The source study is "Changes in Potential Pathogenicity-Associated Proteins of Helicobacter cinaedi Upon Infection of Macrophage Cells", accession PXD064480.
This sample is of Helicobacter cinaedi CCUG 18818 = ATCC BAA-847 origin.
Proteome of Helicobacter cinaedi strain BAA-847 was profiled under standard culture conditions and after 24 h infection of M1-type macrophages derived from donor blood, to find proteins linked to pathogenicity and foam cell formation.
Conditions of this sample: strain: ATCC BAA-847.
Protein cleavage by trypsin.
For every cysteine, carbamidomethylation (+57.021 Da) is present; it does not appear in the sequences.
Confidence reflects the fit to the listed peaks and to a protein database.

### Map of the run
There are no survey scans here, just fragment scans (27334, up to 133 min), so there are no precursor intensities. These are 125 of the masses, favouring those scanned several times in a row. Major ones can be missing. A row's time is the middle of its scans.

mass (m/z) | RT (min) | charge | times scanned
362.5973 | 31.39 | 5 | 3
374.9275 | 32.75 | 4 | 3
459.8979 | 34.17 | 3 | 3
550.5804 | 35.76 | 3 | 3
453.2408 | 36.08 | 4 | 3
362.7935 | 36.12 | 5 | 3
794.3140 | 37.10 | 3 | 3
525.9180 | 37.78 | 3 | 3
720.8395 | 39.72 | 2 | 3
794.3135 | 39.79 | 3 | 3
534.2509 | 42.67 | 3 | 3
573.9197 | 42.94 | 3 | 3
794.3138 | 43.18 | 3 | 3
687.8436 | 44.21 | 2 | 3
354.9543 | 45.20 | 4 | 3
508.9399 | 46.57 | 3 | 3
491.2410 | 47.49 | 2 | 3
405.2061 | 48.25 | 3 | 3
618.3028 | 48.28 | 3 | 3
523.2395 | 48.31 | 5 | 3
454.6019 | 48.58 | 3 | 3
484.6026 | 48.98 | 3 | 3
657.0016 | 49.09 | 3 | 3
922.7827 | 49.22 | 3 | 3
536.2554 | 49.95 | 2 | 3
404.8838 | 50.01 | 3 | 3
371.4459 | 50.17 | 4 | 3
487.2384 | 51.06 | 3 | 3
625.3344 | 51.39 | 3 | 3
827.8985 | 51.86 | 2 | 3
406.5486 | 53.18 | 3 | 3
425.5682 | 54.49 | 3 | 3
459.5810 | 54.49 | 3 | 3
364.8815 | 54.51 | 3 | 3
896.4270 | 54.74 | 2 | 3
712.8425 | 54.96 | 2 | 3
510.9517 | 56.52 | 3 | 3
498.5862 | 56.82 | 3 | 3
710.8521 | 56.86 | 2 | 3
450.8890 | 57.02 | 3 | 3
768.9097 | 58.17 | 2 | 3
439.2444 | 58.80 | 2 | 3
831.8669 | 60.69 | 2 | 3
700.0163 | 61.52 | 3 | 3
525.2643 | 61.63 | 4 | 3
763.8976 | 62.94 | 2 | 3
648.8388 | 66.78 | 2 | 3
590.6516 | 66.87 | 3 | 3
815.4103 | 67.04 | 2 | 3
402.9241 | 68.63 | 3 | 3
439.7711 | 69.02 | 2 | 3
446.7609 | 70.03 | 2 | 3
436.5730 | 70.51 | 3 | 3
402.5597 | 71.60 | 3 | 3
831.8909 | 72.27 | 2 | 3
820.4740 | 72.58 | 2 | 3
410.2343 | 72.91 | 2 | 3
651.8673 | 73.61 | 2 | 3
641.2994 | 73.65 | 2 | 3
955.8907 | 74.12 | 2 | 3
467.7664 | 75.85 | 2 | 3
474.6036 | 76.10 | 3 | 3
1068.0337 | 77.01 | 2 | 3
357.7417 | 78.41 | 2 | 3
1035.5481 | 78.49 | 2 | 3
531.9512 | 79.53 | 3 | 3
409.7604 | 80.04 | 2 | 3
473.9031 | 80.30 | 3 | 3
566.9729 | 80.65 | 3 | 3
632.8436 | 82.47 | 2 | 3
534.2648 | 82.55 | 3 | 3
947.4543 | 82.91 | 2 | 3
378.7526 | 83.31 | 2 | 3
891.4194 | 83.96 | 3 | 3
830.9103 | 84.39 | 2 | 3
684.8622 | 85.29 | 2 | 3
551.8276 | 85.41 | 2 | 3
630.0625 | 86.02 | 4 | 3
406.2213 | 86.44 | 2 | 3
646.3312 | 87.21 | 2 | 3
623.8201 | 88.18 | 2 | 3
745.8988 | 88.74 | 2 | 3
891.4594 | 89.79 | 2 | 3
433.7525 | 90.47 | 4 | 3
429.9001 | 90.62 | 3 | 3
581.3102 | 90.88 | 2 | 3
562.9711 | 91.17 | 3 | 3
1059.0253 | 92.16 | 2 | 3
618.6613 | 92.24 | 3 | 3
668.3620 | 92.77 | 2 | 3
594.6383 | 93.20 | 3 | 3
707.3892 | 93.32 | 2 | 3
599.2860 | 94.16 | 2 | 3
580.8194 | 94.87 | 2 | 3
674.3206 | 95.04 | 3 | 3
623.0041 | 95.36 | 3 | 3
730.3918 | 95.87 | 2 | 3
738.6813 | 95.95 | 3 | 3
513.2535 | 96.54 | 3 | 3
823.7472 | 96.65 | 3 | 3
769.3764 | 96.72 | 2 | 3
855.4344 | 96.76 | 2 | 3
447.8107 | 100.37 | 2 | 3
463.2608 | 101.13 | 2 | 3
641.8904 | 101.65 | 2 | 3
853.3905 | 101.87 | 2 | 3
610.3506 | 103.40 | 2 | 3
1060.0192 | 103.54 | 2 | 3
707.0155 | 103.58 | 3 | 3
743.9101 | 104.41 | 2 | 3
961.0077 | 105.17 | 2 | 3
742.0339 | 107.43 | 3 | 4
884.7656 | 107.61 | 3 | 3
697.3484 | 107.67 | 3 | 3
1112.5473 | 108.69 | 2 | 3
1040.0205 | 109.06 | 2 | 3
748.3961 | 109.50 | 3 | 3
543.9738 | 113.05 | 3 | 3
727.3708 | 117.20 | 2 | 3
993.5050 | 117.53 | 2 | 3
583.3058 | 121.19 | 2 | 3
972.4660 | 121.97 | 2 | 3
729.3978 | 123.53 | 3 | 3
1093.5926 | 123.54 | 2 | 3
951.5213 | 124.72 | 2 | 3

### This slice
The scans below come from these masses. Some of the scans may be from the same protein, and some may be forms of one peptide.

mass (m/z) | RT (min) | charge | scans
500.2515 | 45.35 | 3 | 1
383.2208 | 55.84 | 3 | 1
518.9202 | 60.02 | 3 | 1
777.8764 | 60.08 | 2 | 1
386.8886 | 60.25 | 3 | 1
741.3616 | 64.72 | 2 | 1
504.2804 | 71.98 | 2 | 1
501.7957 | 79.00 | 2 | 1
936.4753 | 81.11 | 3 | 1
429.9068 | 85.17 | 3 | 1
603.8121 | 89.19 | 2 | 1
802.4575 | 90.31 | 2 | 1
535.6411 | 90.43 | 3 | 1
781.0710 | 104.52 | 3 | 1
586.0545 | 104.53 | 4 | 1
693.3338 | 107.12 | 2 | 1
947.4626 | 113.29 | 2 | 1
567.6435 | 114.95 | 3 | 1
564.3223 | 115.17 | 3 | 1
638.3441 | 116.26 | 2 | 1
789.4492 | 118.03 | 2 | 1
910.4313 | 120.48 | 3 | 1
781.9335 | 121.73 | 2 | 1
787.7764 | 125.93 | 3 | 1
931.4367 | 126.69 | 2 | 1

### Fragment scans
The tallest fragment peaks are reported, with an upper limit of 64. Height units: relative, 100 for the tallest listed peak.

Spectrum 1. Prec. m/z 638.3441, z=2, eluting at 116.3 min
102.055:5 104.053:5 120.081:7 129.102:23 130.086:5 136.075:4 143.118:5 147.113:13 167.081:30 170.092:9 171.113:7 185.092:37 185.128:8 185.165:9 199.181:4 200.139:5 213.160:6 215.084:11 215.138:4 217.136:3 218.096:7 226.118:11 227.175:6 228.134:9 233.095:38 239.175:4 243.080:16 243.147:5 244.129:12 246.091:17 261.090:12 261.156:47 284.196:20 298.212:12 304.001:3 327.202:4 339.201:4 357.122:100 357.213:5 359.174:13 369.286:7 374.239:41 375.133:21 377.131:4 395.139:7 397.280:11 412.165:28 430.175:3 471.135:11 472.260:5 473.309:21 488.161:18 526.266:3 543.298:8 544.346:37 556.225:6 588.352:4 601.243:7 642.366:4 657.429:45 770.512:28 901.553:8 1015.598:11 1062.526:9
Assigned peaks:
y1 +K 147.113
y2 +N 261.156
y3 +L 374.239
y4 +V 473.309
y5 +A 544.346
y6 +L 657.429
y7 +L 770.512
y8 +M 901.553
y9 +N 1015.598
b2 +EM 261.090
b3 +N 375.133
y1-H2O 129.102
y1-NH3 130.086
y2-H2O 243.147
y2-NH3 244.129
y3-NH3 357.213
b2-H2O 243.080
b3-H2O 357.122
b4-H2O 488.161
b5-H2O 601.243
a1 102.055
a2 233.095
AV-CO internal 143.118
AV internal 171.113
LA internal 185.128
VL-CO internal 185.165
LL-CO internal 199.181
LN-CO internal 200.139
VL internal 213.160
MN-CO internal 218.096
LL internal 227.175
LN internal 228.134
MN internal 246.091
LAV internal 284.196
LLA internal 298.212
VLN internal 327.202
NML internal 359.174
MNM internal 377.131
LLAV internal 397.280
NMLL internal 472.260
Imm-M 104.053
Best candidate: EMNMLLAVLNK (99%)

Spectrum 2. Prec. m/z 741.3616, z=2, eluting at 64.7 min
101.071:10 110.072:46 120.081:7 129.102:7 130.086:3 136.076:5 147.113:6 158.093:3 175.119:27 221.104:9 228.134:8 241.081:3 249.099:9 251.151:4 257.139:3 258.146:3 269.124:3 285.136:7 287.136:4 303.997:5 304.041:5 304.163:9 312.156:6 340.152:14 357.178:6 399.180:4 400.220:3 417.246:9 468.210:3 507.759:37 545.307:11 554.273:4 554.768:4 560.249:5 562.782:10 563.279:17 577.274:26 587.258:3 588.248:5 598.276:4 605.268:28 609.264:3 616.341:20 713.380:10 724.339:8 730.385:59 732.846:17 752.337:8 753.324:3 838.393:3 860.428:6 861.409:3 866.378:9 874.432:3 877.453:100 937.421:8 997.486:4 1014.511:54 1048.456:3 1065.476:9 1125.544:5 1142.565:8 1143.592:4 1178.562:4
Assigned peaks:
y1 +R 175.119
y2 +E 304.163
y3 +I 417.246
y4 +Q 545.307
y5 +A 616.341
y6 +N 730.385
y7 +F 877.453
y8 +H 1014.511
y8^2+ 507.759
y9 +Q 1142.565
b2 +[Gln->pyro-Glu]-QE 241.081
b3 +V 340.152
b4 +Q 468.210
b5 +H 605.268
b6 +F 752.337
b7 +N 866.378
b8 +A 937.421
b9 +Q 1065.476
b10 +I 1178.562
y1-NH3 158.093
y2-NH3 287.136
y3-NH3 400.220
y7-NH3 860.428
y8-NH3 997.486
y9-NH3 1125.544
y9-H2O^2+ 562.782
y9-NH3^2+ 563.279
b5-H2O 587.258
b5-NH3 588.248
b9-NH3 1048.456
a3 312.156
a5 577.274
a6 724.339
precursor-NH3^2+ 732.846
VQ internal 228.134
HF-CO internal 257.139
HF internal 285.136
EVQ internal 357.178
HFN internal 399.180
Imm-Q 101.071
Imm-H 110.072
Imm-F 120.081
Best candidate: [Gln->pyro-Glu]-QEVQHFNAQIER (99%)

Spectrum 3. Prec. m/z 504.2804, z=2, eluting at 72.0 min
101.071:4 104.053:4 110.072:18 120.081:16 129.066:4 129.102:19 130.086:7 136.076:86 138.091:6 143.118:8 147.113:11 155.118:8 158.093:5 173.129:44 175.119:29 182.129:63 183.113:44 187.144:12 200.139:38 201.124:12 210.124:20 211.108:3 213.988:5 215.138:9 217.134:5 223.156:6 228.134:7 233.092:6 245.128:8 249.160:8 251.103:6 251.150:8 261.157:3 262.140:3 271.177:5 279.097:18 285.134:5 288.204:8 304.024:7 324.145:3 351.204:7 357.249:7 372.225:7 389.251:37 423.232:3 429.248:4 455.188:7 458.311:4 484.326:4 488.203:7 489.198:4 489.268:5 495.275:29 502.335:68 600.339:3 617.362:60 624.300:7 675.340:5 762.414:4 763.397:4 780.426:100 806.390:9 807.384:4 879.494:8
Assigned peaks:
y1 +R 175.119
y2 +L 288.204
y3 +T 389.251
y4 +I 502.335
y5 +D 617.362
y6 +Y 780.426
y7 +V 879.494
b2 +QV 228.134
y1-NH3 158.093
y2-NH3 271.177
y3-NH3 372.225
y4-H2O 484.326
y5-NH3 600.339
y6-H2O 762.414
y6-NH3 763.397
b2-H2O 210.124
b2-NH3 211.108
b4-NH3 489.198
a1 101.071
a2 200.139
precursor-H2O^2+ 495.275
IT-CO internal 187.144
IT internal 215.138
YD-CO internal 251.103
YD internal 279.097
Imm-Y 136.076
Best candidate: QVYDITLR (99%)

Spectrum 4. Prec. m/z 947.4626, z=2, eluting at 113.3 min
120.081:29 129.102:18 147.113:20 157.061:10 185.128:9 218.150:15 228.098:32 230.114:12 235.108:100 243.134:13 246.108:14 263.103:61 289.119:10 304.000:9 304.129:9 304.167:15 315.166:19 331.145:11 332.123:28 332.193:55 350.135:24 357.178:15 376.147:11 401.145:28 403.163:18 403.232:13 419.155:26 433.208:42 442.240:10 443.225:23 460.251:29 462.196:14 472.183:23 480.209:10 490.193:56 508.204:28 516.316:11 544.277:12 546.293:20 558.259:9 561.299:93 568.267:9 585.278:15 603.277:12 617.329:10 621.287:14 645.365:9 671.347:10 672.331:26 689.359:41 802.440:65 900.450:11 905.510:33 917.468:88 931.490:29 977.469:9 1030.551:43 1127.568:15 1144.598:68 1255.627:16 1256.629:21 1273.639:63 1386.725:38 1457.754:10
Assigned peaks:
y1 +K 147.113
y2 +A 218.150
y3 +N 332.193
y4 +Q 460.251
y5 +T 561.299
y6 +Q 689.359
y7 +L 802.440
y8 +D 917.468
y9 +L 1030.551
y10 +N 1144.598
y11 +E 1273.639
y12 +L 1386.725
y13 +A 1457.754
b2 +DF 263.103
b3 +S 350.135
b5 +SA 508.204
b6 +L 621.287
y1-H2O 129.102
y3-NH3 315.166
y4-H2O 442.240
y4-NH3 443.225
y5-NH3 544.277
y6-H2O 671.347
y6-NH3 672.331
y8-NH3 900.450
y10-NH3 1127.568
y11-H2O 1255.627
b3-H2O 332.123
b4-H2O 419.155
b5-H2O 490.193
b6-H2O 603.277
a2 235.108
a5 480.209
AL internal 185.128
SSA-H2O internal 228.098
QT internal 230.114
LE internal 243.134
SSA internal 246.108
LEN internal 357.178
Imm-F 120.081
y11-H2O iso1 1256.629
Best candidate: DFSSALENLDLQTQNAK (99%)

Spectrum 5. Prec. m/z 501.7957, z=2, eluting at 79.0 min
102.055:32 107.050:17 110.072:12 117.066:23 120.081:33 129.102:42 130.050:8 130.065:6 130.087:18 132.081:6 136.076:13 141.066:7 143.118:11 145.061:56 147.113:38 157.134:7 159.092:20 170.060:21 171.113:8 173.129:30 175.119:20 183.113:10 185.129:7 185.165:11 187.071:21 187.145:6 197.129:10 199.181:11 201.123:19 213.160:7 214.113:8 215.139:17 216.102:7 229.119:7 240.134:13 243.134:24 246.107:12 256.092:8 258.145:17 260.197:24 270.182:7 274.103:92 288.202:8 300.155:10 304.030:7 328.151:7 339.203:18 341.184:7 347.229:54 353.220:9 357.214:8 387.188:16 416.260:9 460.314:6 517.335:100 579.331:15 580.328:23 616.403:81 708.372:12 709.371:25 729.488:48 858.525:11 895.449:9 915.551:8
Assigned peaks:
y1 +K 147.113
y2 +L 260.197
y3 +S 347.229
y4 +I 460.314
y5 +G 517.335
y6 +V 616.403
y7 +L 729.488
y8 +E 858.525
y9 +G 915.551
b2 +SG 145.061
b3 +E 274.103
b4 +L 387.188
y1-H2O 129.102
y1-NH3 130.087
b3-H2O 256.092
a2 117.066
a3 246.107
GI-CO internal 143.118
GI internal 171.113
IS-CO internal 173.129
IS-H2O internal 183.113
LV-CO internal 185.165
GE internal 187.071
IS internal 201.123
LV internal 213.160
EL-CO internal 215.139
GIS-H2O internal 240.134
EL internal 243.134
GIS internal 258.145
LVG internal 270.182
GEL internal 300.155
VGIS internal 357.214
Imm-E 102.055
Best candidate: SGELVGISLK (99%)

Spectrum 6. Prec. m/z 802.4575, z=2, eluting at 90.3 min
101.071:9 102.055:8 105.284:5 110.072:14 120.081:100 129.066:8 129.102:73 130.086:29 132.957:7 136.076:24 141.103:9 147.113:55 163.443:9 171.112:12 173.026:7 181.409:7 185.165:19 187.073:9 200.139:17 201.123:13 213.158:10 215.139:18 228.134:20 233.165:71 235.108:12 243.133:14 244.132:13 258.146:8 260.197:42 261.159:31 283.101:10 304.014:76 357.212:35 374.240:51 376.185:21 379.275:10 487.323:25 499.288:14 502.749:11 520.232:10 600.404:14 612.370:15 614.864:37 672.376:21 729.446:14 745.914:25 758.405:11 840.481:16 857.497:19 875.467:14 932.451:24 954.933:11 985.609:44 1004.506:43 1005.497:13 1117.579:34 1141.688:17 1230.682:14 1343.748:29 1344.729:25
Assigned peaks:
y1 +K 147.113
y2 +L 260.197
y3 +N 374.240
y4 +I 487.323
y5 +I 600.404
y6 +E 729.446
y7 +Q 857.497
y8 +K 985.609
y10 +GV 1141.688
y11^2+ +S 614.864
y12 +D 1343.748
y12^2+ 672.376
y13^2+ +F 745.914
b2 +LF 261.159
b3 +D 376.185
b5 +SG 520.232
b8 +VKQ 875.467
b9 +E 1004.506
b9^2+ 502.749
b10 +I 1117.579
b11 +I 1230.682
b12 +N 1344.729
y1-H2O 129.102
y1-NH3 130.086
y3-NH3 357.212
y7-NH3 840.481
a2 233.165
IN-CO internal 200.139
EI-CO internal 215.139
IN internal 228.134
EI internal 243.133
KQEI internal 499.288
Imm-Q 101.071
Imm-E 102.055
Imm-F 120.081
Best candidate: LFDSGVKQEIINLK (99%)

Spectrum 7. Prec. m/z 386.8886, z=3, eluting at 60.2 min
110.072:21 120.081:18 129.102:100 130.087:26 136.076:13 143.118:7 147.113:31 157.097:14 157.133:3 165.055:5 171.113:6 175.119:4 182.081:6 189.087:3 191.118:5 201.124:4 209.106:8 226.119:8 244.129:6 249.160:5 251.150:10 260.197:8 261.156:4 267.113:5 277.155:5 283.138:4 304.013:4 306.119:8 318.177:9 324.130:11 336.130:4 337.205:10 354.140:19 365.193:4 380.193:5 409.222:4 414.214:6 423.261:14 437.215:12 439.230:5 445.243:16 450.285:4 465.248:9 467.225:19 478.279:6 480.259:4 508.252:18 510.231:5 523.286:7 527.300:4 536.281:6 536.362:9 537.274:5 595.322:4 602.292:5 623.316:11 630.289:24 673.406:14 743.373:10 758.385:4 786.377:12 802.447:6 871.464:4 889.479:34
Assigned peaks:
y1 +K 147.113
y2 +I 260.197
y3 +Y 423.261
y5 +HL 673.406
y5^2+ 337.205
y6 +E 802.447
y7 +S 889.479
y7^2+ 445.243
y9^2+ +GV 523.286
b2 +IG 171.113
b6 623.316
y1-H2O 129.102
y1-NH3 130.087
y7-H2O 871.464
a2 143.118
a6 595.322
GVS-H2O internal 226.119
GVS internal 244.129
SEH-H2O internal 336.130
SEH internal 354.140
EHL internal 380.193
HLY internal 414.214
SEHL internal 467.225
HLYI internal 527.300
Imm-H 110.072
Imm-Y 136.076
Best candidate: IGVSEHLYIK (99%)
Likely also present: HADIAIAFGNK, charge 3, m/z 386.21; its peaks: y2 261.156, y3 318.177, b3 324.130, b4 437.215, y4 465.248, b5 508.252, y5 536.281

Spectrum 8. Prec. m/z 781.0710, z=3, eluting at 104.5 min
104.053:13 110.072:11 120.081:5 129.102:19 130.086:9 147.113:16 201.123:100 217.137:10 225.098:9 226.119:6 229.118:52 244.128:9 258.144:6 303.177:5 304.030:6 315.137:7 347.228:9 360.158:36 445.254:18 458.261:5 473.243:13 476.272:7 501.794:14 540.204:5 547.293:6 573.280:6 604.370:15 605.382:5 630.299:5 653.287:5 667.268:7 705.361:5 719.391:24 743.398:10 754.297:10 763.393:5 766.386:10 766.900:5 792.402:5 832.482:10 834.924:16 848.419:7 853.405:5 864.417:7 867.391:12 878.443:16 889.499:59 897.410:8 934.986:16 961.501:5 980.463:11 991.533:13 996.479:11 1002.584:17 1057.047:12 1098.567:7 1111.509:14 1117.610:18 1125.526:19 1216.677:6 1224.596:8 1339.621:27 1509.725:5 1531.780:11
Assigned peaks:
y1 +K 147.113
y3 +SL 347.228
y4 +E 476.272
y5 +K 604.370
y6 +D 719.391
y7 +I 832.482
y8 +G 889.499
y8^2+ 445.254
y9 +I 1002.584
y9^2+ 501.794
y10 +D 1117.610
y11 +V 1216.677
y14 +GEE 1531.780
y15^2+ +H 834.924
y16^2+ +S 878.443
y17^2+ +L 934.986
y18^2+ +L 991.533
y19^2+ +M 1057.047
b2 +DI 229.118
b3 +M 360.158
b4 +L 473.243
b9 996.479
b10 +E 1125.526
b11 +V 1224.596
b12 +D 1339.621
b14 +IG 1509.725
y1-H2O 129.102
y1-NH3 130.086
y4-H2O 458.261
b7-H2O 792.402
a2 201.123
SH internal 225.098
KE internal 258.144
Imm-M 104.053
Imm-H 110.072
Best candidate: DIMLLSHGEEVDIGIDKESLK (99%)
Likely also present: KDFGVGTDTGNAMVSDNVDVHIELEAMQK, charge 4, m/z 780.87; its peaks: b2 244.128, b7 705.361, y7 848.419, y8 961.501, y9 1098.567

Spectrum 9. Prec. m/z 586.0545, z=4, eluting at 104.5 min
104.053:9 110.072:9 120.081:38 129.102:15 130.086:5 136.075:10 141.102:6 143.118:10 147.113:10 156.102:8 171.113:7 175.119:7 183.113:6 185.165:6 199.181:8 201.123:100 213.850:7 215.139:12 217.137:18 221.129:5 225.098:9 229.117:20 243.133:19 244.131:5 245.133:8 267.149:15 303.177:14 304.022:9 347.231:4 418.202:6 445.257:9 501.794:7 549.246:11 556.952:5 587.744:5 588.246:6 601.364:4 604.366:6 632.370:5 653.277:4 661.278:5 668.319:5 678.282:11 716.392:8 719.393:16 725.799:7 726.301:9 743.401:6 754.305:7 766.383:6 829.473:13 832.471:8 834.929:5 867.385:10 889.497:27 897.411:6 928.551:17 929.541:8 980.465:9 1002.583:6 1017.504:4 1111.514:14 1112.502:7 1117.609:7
Same neutral mass as scan 8, in a different charge state and at about the same time. The peaks in common include that scan's y6, y7, y8, y8^2+, y9, y9^2+, y10 and y15^2+.
Assigned peaks:
y1 +K 147.113
y3 +SL 347.231
y5 +KE 604.366
y6 +D 719.393
y7 +I 832.471
y8 +G 889.497
y8^2+ 445.257
y9 +I 1002.583
y9^2+ 501.794
y10 +D 1117.609
y15^2+ 834.929
y15^3+ 556.952
b2 +DI 229.117
y1-H2O 129.102
y1-NH3 130.086
a2 201.123
Imm-M 104.053
Imm-H 110.072
Best candidate: DIMLLSHGEEVDIGIDKESLK (99%)
Likely also present: IEVLDEALLR, charge 2, m/z 585.84; its peaks: y1 175.119, b2 243.133, y5 601.364, y6 716.392, y7 829.473, y8 928.551

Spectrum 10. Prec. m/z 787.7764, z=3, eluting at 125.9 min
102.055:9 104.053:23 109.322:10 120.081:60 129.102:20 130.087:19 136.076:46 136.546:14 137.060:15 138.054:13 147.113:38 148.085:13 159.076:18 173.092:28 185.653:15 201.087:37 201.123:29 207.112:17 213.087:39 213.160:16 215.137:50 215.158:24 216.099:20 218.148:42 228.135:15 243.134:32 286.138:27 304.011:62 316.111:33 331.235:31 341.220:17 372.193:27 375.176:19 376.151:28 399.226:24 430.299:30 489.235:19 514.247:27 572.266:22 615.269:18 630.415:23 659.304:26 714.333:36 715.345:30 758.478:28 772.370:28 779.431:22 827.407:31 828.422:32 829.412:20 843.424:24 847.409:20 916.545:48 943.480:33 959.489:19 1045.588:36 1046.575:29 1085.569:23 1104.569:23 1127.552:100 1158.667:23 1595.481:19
Assigned peaks:
y1 +K 147.113
y2 +A 218.148
y3 +I 331.235
y4 +V 430.299
y6 +SL 630.415
y7 +Q 758.478
y9 +SA 916.545
y10 +E 1045.588
y11 +L 1158.667
b2 +EL 243.134
y1-H2O 129.102
y1-NH3 130.087
y2-NH3 201.123
b3-H2O 372.193
b7-H2O 828.422
b7-NH3 829.412
b10-H2O 1085.569
a1 102.055
a2 215.137
GVLE internal 399.226
Imm-F 120.081
Best candidate: ELFSQLQISGVLESAQSLVIAK at M+1 (90%)

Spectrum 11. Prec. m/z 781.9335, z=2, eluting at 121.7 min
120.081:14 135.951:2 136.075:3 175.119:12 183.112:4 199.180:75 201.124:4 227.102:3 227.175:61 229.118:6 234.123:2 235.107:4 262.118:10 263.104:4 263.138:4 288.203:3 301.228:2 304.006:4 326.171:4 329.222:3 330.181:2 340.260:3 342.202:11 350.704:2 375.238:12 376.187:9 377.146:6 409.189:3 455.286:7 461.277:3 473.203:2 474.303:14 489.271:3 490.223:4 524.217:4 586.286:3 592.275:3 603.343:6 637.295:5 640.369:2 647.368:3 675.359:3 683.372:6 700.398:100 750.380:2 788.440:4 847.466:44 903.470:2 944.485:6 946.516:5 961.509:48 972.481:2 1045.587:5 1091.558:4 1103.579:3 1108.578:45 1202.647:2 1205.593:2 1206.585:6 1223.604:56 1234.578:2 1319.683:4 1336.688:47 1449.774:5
Assigned peaks:
y1 +R 175.119
y2 +L 288.203
y3 +S 375.238
y4 +V 474.303
y5 +E 603.343
y6 +P 700.398
y6^2+ 350.704
y7 +F 847.466
y8 +N 961.509
y9 +F 1108.578
y10 +D 1223.604
y11 +L 1336.688
y12 +L 1449.774
b2 +IL 227.175
b3 +L 340.260
b4 +D 455.286
y6-NH3 683.372
y8-NH3 944.485
y9-NH3 1091.558
y10-H2O 1205.593
y10-NH3 1206.585
a2 199.180
SL-H2O internal 183.112
SL internal 201.124
PE internal 227.102
LD internal 229.118
FN-CO internal 234.123
DF-CO internal 235.107
FN internal 262.118
DF internal 263.104
PEV internal 326.171
LLD internal 342.202
LDF internal 376.187
DFN internal 377.146
FNF internal 409.189
LLDF internal 489.271
DFNF internal 524.217
Imm-F 120.081
Best candidate: ILLDFNFPEVSLR (99%)

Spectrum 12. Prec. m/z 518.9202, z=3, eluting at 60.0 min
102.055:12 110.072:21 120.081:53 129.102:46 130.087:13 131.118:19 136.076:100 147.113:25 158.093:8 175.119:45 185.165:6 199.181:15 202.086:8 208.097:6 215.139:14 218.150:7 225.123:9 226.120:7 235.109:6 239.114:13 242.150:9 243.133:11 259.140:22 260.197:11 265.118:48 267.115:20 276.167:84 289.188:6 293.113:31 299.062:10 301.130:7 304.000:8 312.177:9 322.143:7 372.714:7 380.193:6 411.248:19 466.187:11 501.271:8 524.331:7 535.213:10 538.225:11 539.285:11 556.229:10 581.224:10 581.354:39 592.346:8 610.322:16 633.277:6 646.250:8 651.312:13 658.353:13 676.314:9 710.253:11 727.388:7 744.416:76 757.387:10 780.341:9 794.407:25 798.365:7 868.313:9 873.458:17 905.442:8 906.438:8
Assigned peaks:
y1 +K 147.113
y2 +A 218.150
y3 +A 289.188
y5 +SY 539.285
y6 +A 610.322
y7 +F 757.387
b2 +TH 239.114
b4^2+ +TE 235.109
b5 +S 556.229
b7 +IE 798.365
y1-H2O 129.102
y1-NH3 130.087
b5-H2O 538.225
b6-H2O 651.312
b7-H2O 780.341
Imm-E 102.055
Imm-H 110.072
Imm-F 120.081
Imm-Y 136.076
Best candidate: THTESIEFASYAAK (99%)

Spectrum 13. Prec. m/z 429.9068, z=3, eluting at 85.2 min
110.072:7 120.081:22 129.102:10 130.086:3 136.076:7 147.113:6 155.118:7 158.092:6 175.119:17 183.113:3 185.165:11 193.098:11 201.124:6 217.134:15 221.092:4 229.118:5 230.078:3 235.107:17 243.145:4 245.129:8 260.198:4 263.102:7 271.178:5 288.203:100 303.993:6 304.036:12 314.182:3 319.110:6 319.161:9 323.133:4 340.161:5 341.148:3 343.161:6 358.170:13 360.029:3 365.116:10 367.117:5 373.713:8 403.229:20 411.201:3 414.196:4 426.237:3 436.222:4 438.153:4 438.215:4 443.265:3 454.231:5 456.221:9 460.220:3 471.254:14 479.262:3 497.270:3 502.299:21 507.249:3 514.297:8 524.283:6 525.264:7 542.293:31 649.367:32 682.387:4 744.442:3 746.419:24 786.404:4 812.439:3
Assigned peaks:
y1 +R 175.119
y2 +L 288.203
y3 +D 403.229
y4 +V 502.299
y5 +F 649.367
y6 +P 746.419
y6^2+ 373.713
b2 +KN 243.145
b3 +D 358.170
b4 +L 471.254
b5 +A 542.293
y1-NH3 158.092
y2-NH3 271.178
b3-H2O 340.161
b3-NH3 341.148
b4-NH3 454.231
b5-H2O 524.283
b5-NH3 525.264
a5 514.297
DL-CO internal 201.124
PF-CO internal 217.134
DL internal 229.118
ND internal 230.078
PF internal 245.129
NDL internal 343.161
NDLA internal 414.196
Imm-F 120.081
Best candidate: KNDLAPFVDLR (99%)

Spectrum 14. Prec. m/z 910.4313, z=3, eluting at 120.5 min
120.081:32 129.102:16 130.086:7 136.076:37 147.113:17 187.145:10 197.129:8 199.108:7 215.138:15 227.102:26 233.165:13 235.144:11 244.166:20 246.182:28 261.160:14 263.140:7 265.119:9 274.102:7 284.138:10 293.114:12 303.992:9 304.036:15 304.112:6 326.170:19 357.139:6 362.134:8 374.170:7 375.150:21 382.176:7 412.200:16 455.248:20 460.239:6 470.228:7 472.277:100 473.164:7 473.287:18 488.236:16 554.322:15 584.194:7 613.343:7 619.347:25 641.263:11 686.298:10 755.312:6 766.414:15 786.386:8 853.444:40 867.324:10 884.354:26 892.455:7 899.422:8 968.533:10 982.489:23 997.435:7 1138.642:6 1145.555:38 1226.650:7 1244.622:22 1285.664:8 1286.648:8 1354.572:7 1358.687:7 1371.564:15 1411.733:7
Assigned peaks:
y1 +K 147.113
y2 +V 246.182
y4 +PE 472.277
y5 +F 619.347
y6 +F 766.414
y7 +S 853.444
y8 +E 982.489
y9 +Y 1145.555
y10 +V 1244.622
b2 +IT 215.138
b5 +SDA 488.236
b8 +PWQ 899.422
y1-H2O 129.102
y1-NH3 130.086
y4-NH3 455.248
b2-H2O 197.129
b5-H2O 470.228
a2 187.145
a5 460.239
PE-CO internal 199.108
PE internal 227.102
VY-CO internal 235.144
VY internal 263.140
YE-CO internal 265.119
SDA internal 274.102
PW internal 284.138
YE internal 293.114
TSD internal 304.112
PEV internal 326.170
FPE internal 374.170
TSDA internal 375.150
SFF internal 382.176
PWQ internal 412.200
NDNE internal 473.164
PWQNDN internal 755.312
Imm-F 120.081
Imm-Y 136.076
Best candidate: ITSDAPWQNDNEIVYESFFPEVK at M+1 (99%)

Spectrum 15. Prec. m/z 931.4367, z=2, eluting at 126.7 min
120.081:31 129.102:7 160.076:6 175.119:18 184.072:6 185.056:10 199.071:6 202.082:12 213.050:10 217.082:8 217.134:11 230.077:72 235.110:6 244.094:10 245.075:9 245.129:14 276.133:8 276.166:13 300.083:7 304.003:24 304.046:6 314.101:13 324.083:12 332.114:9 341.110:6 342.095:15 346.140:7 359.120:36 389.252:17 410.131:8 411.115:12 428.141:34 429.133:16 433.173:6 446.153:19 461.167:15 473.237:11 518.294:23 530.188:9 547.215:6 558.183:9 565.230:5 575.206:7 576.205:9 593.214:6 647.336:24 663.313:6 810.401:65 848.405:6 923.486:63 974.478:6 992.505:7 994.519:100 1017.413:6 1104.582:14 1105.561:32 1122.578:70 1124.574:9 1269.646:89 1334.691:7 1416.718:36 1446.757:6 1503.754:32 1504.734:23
Assigned peaks:
y1 +R 175.119
y2 +T 276.166
y3 +I 389.252
y4 +E 518.294
y5 +E 647.336
y6 +Y 810.401
y7 +L 923.486
y8 +A 994.519
y9 +Q 1122.578
y10 +F 1269.646
y11 +F 1416.718
y12 +S 1503.754
b2 +ND 230.077
b3 +E 359.120
b4 +S 446.153
b5 +F 593.214
y9-NH3 1105.561
b2-NH3 213.050
b3-H2O 341.110
b3-NH3 342.095
b4-H2O 428.141
b5-H2O 575.206
a2 202.082
a5 565.230
ES-H2O internal 199.071
ES internal 217.082
SF internal 235.110
DE internal 245.075
FQ internal 276.133
Imm-F 120.081
Best candidate: NDESFFQALYEEITR (99%)

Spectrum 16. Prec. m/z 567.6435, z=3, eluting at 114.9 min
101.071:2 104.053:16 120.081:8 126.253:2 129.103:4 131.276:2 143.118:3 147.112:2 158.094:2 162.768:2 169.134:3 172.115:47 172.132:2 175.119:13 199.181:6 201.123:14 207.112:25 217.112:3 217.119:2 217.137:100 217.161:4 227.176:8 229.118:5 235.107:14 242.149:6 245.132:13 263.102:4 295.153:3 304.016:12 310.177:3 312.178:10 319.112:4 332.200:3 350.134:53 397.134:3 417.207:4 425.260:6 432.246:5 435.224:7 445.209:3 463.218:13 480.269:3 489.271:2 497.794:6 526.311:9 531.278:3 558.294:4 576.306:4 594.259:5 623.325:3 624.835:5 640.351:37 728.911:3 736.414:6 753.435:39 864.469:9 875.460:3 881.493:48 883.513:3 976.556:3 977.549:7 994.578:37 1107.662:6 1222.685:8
Assigned peaks:
y1 +R 175.119
y2 +H 312.178
y3 +L 425.260
y4 +T 526.311
y5 +N 640.351
y6 +I 753.435
y7 +Q 881.493
y8 +L 994.578
y8^2+ 497.794
y9 +I 1107.662
y10 +D 1222.685
b2 +MI 245.132
b5 +SFD 594.259
y1-NH3 158.094
y2-NH3 295.153
y5-NH3 623.325
y6-NH3 736.414
y7-NH3 864.469
y7-H2O^2+ 432.246
y8-H2O 976.556
y8-NH3 977.549
a2 217.137
IL-CO internal 199.181
IS internal 201.123
SF-CO internal 207.112
IL internal 227.176
DI internal 229.118
SF internal 235.107
LQ internal 242.149
FD internal 263.102
SFD internal 350.134
ISFD internal 463.218
FDIL internal 489.271
Imm-Q 101.071
Imm-M 104.053
Imm-F 120.081
Best candidate: MISFDILQINTLHR (99%)

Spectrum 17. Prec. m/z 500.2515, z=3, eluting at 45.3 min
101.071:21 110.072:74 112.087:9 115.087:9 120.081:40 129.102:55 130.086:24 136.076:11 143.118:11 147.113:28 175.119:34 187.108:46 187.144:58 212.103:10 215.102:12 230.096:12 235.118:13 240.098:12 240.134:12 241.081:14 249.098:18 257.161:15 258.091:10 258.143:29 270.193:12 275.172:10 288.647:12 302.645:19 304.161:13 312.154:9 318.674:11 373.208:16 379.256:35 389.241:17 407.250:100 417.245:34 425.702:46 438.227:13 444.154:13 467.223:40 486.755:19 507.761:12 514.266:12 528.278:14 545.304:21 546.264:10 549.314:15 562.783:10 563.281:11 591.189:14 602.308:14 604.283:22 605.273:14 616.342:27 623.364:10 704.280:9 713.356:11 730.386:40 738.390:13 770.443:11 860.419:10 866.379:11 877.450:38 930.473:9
Against scan 2, the neutral mass is about 17.02 Da heavier. Shared peaks include that scan's y1, y2, y3, y4, y5, y6, y7 and y8^2+.
Assigned peaks:
y1 +R 175.119
y2 +E 304.161
y3 +I 417.245
y4 +Q 545.304
y5 +A 616.342
y6 +N 730.386
y7 +F 877.450
y8^2+ +H 507.761
y4-NH3 528.278
y6-NH3 713.356
y7-NH3 860.419
y9-H2O^2+ 562.783
y9-NH3^2+ 563.281
b2-H2O 240.098
b2-NH3 241.081
b4-H2O 467.223
b5-H2O 604.283
b5-NH3 605.273
b5-H2O^2+ 302.645
b7-NH3 866.379
a1 101.071
Imm-H 110.072
Imm-R-NH3 112.087
Imm-F 120.081
Best candidate: QEVQHFNAQIER (99%)

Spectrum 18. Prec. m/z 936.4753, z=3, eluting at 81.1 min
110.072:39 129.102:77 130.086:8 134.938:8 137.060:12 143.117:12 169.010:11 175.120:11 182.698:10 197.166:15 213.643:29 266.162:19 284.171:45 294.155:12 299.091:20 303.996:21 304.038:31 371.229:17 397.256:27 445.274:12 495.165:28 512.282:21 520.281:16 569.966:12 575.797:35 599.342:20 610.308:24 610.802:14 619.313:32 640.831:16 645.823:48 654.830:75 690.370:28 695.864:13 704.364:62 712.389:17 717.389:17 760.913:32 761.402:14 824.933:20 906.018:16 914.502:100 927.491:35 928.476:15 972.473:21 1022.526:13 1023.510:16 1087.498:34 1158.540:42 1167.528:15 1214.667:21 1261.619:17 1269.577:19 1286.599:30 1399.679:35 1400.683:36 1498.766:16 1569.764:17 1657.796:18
Assigned peaks:
y2 +HK 284.171
y3 +I 397.256
y4 +D 512.282
y6 +SI 712.389
y8 +EM 972.473
y9 +D 1087.498
y10 +A 1158.540
y11 +Q 1286.599
y12 +I 1399.679
y13 +V 1498.766
y14 +A 1569.764
b3 +KLE 371.229
b5 +IN[Deamidated] 599.342
b9 1022.526
b10^2+ +Q 575.797
b11^2+ +S 619.313
b12^2+ +A 654.830
b13^2+ +V 704.364
b14^2+ +I 760.913
b15^2+ +Q 824.933
y1-H2O 129.102
y1-NH3 130.086
y2-H2O 266.162
y11-NH3 1269.577
b11-H2O^2+ 610.308
b11-NH3^2+ 610.802
b12-H2O^2+ 645.823
b13-NH3^2+ 695.864
Imm-H 110.072
y12 iso1 1400.683
Best candidate: KLEIN[Deamidated]GQTHQSAVIQADEMSIDIHK at M+1 (90%)

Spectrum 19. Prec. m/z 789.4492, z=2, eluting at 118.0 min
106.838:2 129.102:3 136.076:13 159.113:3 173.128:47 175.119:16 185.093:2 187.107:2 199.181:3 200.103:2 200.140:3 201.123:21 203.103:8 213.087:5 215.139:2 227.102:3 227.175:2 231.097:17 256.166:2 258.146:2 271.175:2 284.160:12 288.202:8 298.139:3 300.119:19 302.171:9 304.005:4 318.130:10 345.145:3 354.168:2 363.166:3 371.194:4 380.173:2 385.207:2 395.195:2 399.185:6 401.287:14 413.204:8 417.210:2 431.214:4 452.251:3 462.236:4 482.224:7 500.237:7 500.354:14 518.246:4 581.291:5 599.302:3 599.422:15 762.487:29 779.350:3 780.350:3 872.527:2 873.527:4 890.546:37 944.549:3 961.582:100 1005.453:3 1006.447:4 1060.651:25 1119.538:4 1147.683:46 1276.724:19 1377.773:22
Assigned peaks:
y1 +R 175.119
y2 +L 288.202
y3 +L 401.287
y4 +V 500.354
y5 +V 599.422
y6 +Y 762.487
y7 +Q 890.546
y8 +A 961.582
y9 +V 1060.651
y10 +S 1147.683
y11 +E 1276.724
y12 +T 1377.773
b2 +SI 201.123
b3 +T 302.171
b4 +E 431.214
b5 +S 518.246
y2-NH3 271.175
y7-NH3 873.527
y8-NH3 944.549
b3-H2O 284.160
b4-H2O 413.204
b5-H2O 500.237
b6-H2O 599.302
a2 173.128
SV-CO internal 159.113
SV internal 187.107
LL-CO internal 199.181
AQ internal 200.103
TE-CO internal 203.103
TE-H2O internal 213.087
IT internal 215.139
LL internal 227.175
TE internal 231.097
SVA internal 258.146
TES-H2O internal 300.119
TES internal 318.130
AQY internal 363.166
VAQY internal 462.236
Imm-Y 136.076
Best candidate: SITESVAQYVVLLR (99%)

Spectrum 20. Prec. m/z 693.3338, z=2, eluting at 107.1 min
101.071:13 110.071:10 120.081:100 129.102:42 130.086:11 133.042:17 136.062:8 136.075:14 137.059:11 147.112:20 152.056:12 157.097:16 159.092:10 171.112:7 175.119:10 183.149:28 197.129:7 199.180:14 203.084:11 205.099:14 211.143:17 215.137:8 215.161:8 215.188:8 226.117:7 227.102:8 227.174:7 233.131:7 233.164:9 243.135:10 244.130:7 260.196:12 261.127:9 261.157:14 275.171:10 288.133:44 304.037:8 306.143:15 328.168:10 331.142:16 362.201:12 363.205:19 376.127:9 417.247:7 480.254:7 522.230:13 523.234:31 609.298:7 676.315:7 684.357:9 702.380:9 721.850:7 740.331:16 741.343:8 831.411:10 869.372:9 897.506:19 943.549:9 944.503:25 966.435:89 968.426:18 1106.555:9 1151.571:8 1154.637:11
Assigned peaks:
y1 +R 175.119
y4 +ASF 480.254
y5 +E 609.298
y6 +M 740.331
y7 +E 869.372
y8 +P 966.435
b3 +ASF 306.143
b3-H2O 288.133
Imm-F 120.081
Best candidate: ASFIPEMEASFR at M+1 (99%)

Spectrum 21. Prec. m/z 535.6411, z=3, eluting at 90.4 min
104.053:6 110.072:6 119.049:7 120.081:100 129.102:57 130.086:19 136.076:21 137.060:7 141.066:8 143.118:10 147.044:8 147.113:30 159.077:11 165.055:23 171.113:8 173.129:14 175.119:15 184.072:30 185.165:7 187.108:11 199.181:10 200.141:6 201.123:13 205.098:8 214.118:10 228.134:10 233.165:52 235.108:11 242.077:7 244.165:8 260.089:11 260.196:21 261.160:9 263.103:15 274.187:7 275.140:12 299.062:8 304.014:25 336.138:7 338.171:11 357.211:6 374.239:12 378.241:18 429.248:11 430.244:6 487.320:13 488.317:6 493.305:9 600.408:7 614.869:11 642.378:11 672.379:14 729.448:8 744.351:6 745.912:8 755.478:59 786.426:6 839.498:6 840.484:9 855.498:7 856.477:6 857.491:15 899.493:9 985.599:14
Assigned peaks:
y1 +K 147.113
y2 +L 260.196
y3 +N 374.239
y4 +I 487.320
y4^2+ 244.165
y5 +I 600.408
y6 +E 729.448
y8 +KQ 985.599
y8^2+ 493.305
y11^2+ +SGV 614.869
y12^2+ +D 672.379
y13^2+ +F 745.912
b2 +LF 261.160
y1-H2O 129.102
y1-NH3 130.086
y3-NH3 357.211
y7-H2O 839.498
y7-NH3 840.484
a2 233.165
DSG-H2O internal 242.077
DSG internal 260.089
Imm-F 120.081
Best candidate: LFDSGVKQEIINLK at M+1 (99%)

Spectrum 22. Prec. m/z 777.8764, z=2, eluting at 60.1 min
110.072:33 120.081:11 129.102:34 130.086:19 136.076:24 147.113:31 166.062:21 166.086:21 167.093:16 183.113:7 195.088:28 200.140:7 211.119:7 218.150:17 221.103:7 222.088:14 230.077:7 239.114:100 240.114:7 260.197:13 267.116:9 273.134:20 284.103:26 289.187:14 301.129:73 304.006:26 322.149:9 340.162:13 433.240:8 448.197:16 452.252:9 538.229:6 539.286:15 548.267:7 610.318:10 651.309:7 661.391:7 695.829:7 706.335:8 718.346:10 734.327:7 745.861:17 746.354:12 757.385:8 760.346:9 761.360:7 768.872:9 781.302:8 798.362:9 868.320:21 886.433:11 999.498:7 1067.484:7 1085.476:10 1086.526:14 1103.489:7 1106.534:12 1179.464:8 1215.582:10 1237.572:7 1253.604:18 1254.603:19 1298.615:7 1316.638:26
The same neutral mass as scan 12, at another charge and at about the same time. The peaks in common include that scan's b2, b7, y1, y2, y3, y5, y6 and y7.
Assigned peaks:
y1 +K 147.113
y2 +A 218.150
y3 +A 289.187
y4 +Y 452.252
y5 +S 539.286
y6 +A 610.318
y7 +F 757.385
y8 +E 886.433
y11 +ESI 1215.582
y12 +T 1316.638
b2 +TH 239.114
b3 +T 340.162
b7 798.362
b10 +FAS 1103.489
y1-H2O 129.102
y1-NH3 130.086
y2-H2O 200.140
y12-H2O 1298.615
y13-H2O^2+ 718.346
b2-H2O 221.103
b3-H2O 322.149
b5-H2O 538.229
b6-H2O 651.309
b10-H2O 1085.476
a2 211.119
precursor-H2O^2+ 768.872
Imm-H 110.072
Imm-F 120.081
Imm-Y 136.076
Best candidate: THTESIEFASYAAK (99%)
Likely also present: YHFNDTDTSNVLK, charge 2, m/z 777.37; its peaks: y2 260.197, b2 301.129, b3 448.197, y6 661.391, y10 1106.534, y11 1253.604

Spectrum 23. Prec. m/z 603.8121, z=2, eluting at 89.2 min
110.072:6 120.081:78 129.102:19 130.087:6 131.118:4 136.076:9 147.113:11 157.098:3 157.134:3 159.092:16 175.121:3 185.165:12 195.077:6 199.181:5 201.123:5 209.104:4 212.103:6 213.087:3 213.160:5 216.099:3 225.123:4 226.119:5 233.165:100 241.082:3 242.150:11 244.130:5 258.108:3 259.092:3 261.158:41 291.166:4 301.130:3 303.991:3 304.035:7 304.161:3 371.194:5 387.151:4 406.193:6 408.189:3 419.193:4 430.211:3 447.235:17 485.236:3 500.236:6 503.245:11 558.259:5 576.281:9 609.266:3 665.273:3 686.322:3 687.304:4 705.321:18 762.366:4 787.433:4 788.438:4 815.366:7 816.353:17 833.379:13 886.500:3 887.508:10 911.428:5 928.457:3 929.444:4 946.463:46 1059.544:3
Assigned peaks:
y1 +K 147.113
y3 +WN 447.235
y4 +E 576.281
y5 +E 705.321
y6 +Q 833.379
y8 +IL 1059.544
b2 +FI 261.158
b7 946.463
y1-H2O 129.102
y1-NH3 130.087
y2-NH3 244.130
y3-NH3 430.211
y4-H2O 558.259
y5-H2O 687.304
y6-H2O 815.366
y6-NH3 816.353
y6-H2O^2+ 408.189
b7-H2O 928.457
b7-NH3 929.444
a2 233.165
EE-H2O internal 241.082
LQ internal 242.150
QE internal 258.108
EE internal 259.092
WN internal 301.130
LQE internal 371.194
QEE internal 387.151
LQEE internal 500.236
Imm-F 120.081
Imm-W 159.092
Best candidate: FILQEEWNK (99%)

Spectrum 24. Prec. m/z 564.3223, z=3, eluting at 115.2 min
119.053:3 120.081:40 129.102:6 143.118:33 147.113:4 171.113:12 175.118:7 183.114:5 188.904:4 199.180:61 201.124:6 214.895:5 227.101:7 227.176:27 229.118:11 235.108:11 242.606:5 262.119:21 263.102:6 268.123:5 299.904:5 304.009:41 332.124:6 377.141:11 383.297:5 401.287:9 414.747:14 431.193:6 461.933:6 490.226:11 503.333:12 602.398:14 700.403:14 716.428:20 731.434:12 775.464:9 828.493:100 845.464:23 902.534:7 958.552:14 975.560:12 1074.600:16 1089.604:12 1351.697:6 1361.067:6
Relative to scan 11, the neutral mass is about 128.09 Da heavier. Shared peaks include that scan's b2. Moved by the same mass, divided by the ion's charge: scan 11's y3 to 503.333 (y4 here), y4 to 602.398 (y5 here), y5 to 731.434 (y6 here), y6 to 828.493 (y7 here), y6^2+ to 414.747 (y7^2+ here).
Assigned peaks:
y1 +K 147.113
y4 +SLR 503.333
y5 +V 602.398
y6 +E 731.434
y7 +P 828.493
y7^2+ 414.747
y8 +F 975.560
y9 +N 1089.604
y11 +DF 1351.697
b2 +IL 227.176
y1-H2O 129.102
a2 199.180
SL-H2O internal 183.114
SL internal 201.124
PE internal 227.101
LD internal 229.118
DF-CO internal 235.108
FN internal 262.119
DF internal 263.102
LDFN internal 490.226
Imm-F 120.081
Best candidate: ILLDFNFPEVSLRK (99%)

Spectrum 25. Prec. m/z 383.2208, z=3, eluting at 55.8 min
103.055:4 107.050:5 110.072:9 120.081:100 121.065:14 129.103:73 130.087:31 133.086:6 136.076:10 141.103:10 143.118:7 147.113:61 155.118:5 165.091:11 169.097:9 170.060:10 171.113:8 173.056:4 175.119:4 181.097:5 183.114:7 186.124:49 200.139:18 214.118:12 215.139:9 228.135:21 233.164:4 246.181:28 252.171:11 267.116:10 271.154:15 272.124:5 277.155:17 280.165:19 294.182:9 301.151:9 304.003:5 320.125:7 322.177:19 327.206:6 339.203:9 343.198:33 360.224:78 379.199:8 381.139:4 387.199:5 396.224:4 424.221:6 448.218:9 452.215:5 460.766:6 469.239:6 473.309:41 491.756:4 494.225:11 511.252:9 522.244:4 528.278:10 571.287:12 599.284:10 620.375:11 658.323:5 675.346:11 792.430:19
Assigned peaks:
y1 +K 147.113
y2 +V 246.181
y3 +N 360.224
y4 +I 473.309
y5 +F 620.375
y7 +GD 792.430
y8^2+ +K 460.766
b2 +NL 228.135
b5 +KGD 528.278
b6 +F 675.346
y1-H2O 129.103
y1-NH3 130.087
y3-NH3 343.198
b3-NH3 339.203
b4-NH3 396.224
b5-NH3 511.252
b6-NH3 658.323
a2 200.139
GD internal 173.056
KG internal 186.124
NV internal 214.118
KGD internal 301.151
GDF internal 320.125
INV internal 327.206
KGDF internal 448.218
Imm-F 120.081
Best candidate: NLKGDFINVK (99%)

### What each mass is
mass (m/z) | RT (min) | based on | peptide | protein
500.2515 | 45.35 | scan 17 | QEVQHFNAQIER | Uncharacterized protein (A0AAI8MNV2)
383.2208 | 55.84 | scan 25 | NLKGDFINVK | Uncharacterized protein (A0AAI8MNV2)
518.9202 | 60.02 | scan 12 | THTESIEFASYAAK | Uncharacterized protein (A0AAI8MNV2)
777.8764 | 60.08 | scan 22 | THTESIEFASYAAK | Uncharacterized protein (A0AAI8MNV2)
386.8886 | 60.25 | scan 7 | IGVSEHLYIK | Uncharacterized protein (A0AAI8MNV2)
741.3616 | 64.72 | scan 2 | [Gln->pyro-Glu]-QEVQHFNAQIER | Uncharacterized protein (A0AAI8MNV2)
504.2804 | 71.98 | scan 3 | QVYDITLR | Uncharacterized protein (A0AAI8MNV2)
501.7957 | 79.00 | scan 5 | SGELVGISLK | Uncharacterized protein (A0AAI8MNV2)
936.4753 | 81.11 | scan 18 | KLEIN[Deamidated]GQTHQSAVIQADEMSIDIHK at M+1 | Uncharacterized protein (A0AAI8MNV2)
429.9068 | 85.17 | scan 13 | KNDLAPFVDLR | Uncharacterized protein (A0AAI8MNV2)
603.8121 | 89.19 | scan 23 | FILQEEWNK | Uncharacterized protein (A0AAI8MNV2)
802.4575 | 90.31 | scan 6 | LFDSGVKQEIINLK | Uncharacterized protein (A0AAI8MNV2)
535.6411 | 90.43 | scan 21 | LFDSGVKQEIINLK at M+1 | Uncharacterized protein (A0AAI8MNV2)
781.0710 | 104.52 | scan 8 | DIMLLSHGEEVDIGIDKESLK | Uncharacterized protein (A0AAI8MNV2)
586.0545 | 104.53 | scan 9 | DIMLLSHGEEVDIGIDKESLK | Uncharacterized protein (A0AAI8MNV2)
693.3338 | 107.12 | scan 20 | ASFIPEMEASFR at M+1 | Uncharacterized protein (A0AAI8MNV2)
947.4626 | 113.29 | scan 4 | DFSSALENLDLQTQNAK | Uncharacterized protein (A0AAI8MNV2)
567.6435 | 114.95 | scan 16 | MISFDILQINTLHR | Uncharacterized protein (A0AAI8MNV2)
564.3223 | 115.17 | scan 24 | ILLDFNFPEVSLRK | Uncharacterized protein (A0AAI8MNV2)
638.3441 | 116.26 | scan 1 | EMNMLLAVLNK | Uncharacterized protein (A0AAI8MNV2)
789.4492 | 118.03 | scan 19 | SITESVAQYVVLLR | Uncharacterized protein (A0AAI8MNV2)
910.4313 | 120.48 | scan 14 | ITSDAPWQNDNEIVYESFFPEVK at M+1 | Uncharacterized protein (A0AAI8MNV2)
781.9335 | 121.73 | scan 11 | ILLDFNFPEVSLR | Uncharacterized protein (A0AAI8MNV2)
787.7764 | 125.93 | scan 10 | ELFSQLQISGVLESAQSLVIAK at M+1 | Uncharacterized protein (A0AAI8MNV2)
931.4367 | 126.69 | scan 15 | NDESFFQALYEEITR | Uncharacterized protein (A0AAI8MNV2)

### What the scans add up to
- Scans 1, 2, 3, 4, 5, 6, 7, 8, 9, 10, 11, 12, 13, 14, 15, 16, 17, 18, 19, 20, 21, 22, 23, 24 and 25: 21 peptides of Uncharacterized protein (HCBAA847_1833, A0AAI8MNV2). These scans cover residues 32-45, 79-86, 90-100, 120-134, 145-225, 234-243, 291-304, 357-381, 430-439, 460-471, 475-485, 517-530 and 548-608 of its 615 residues.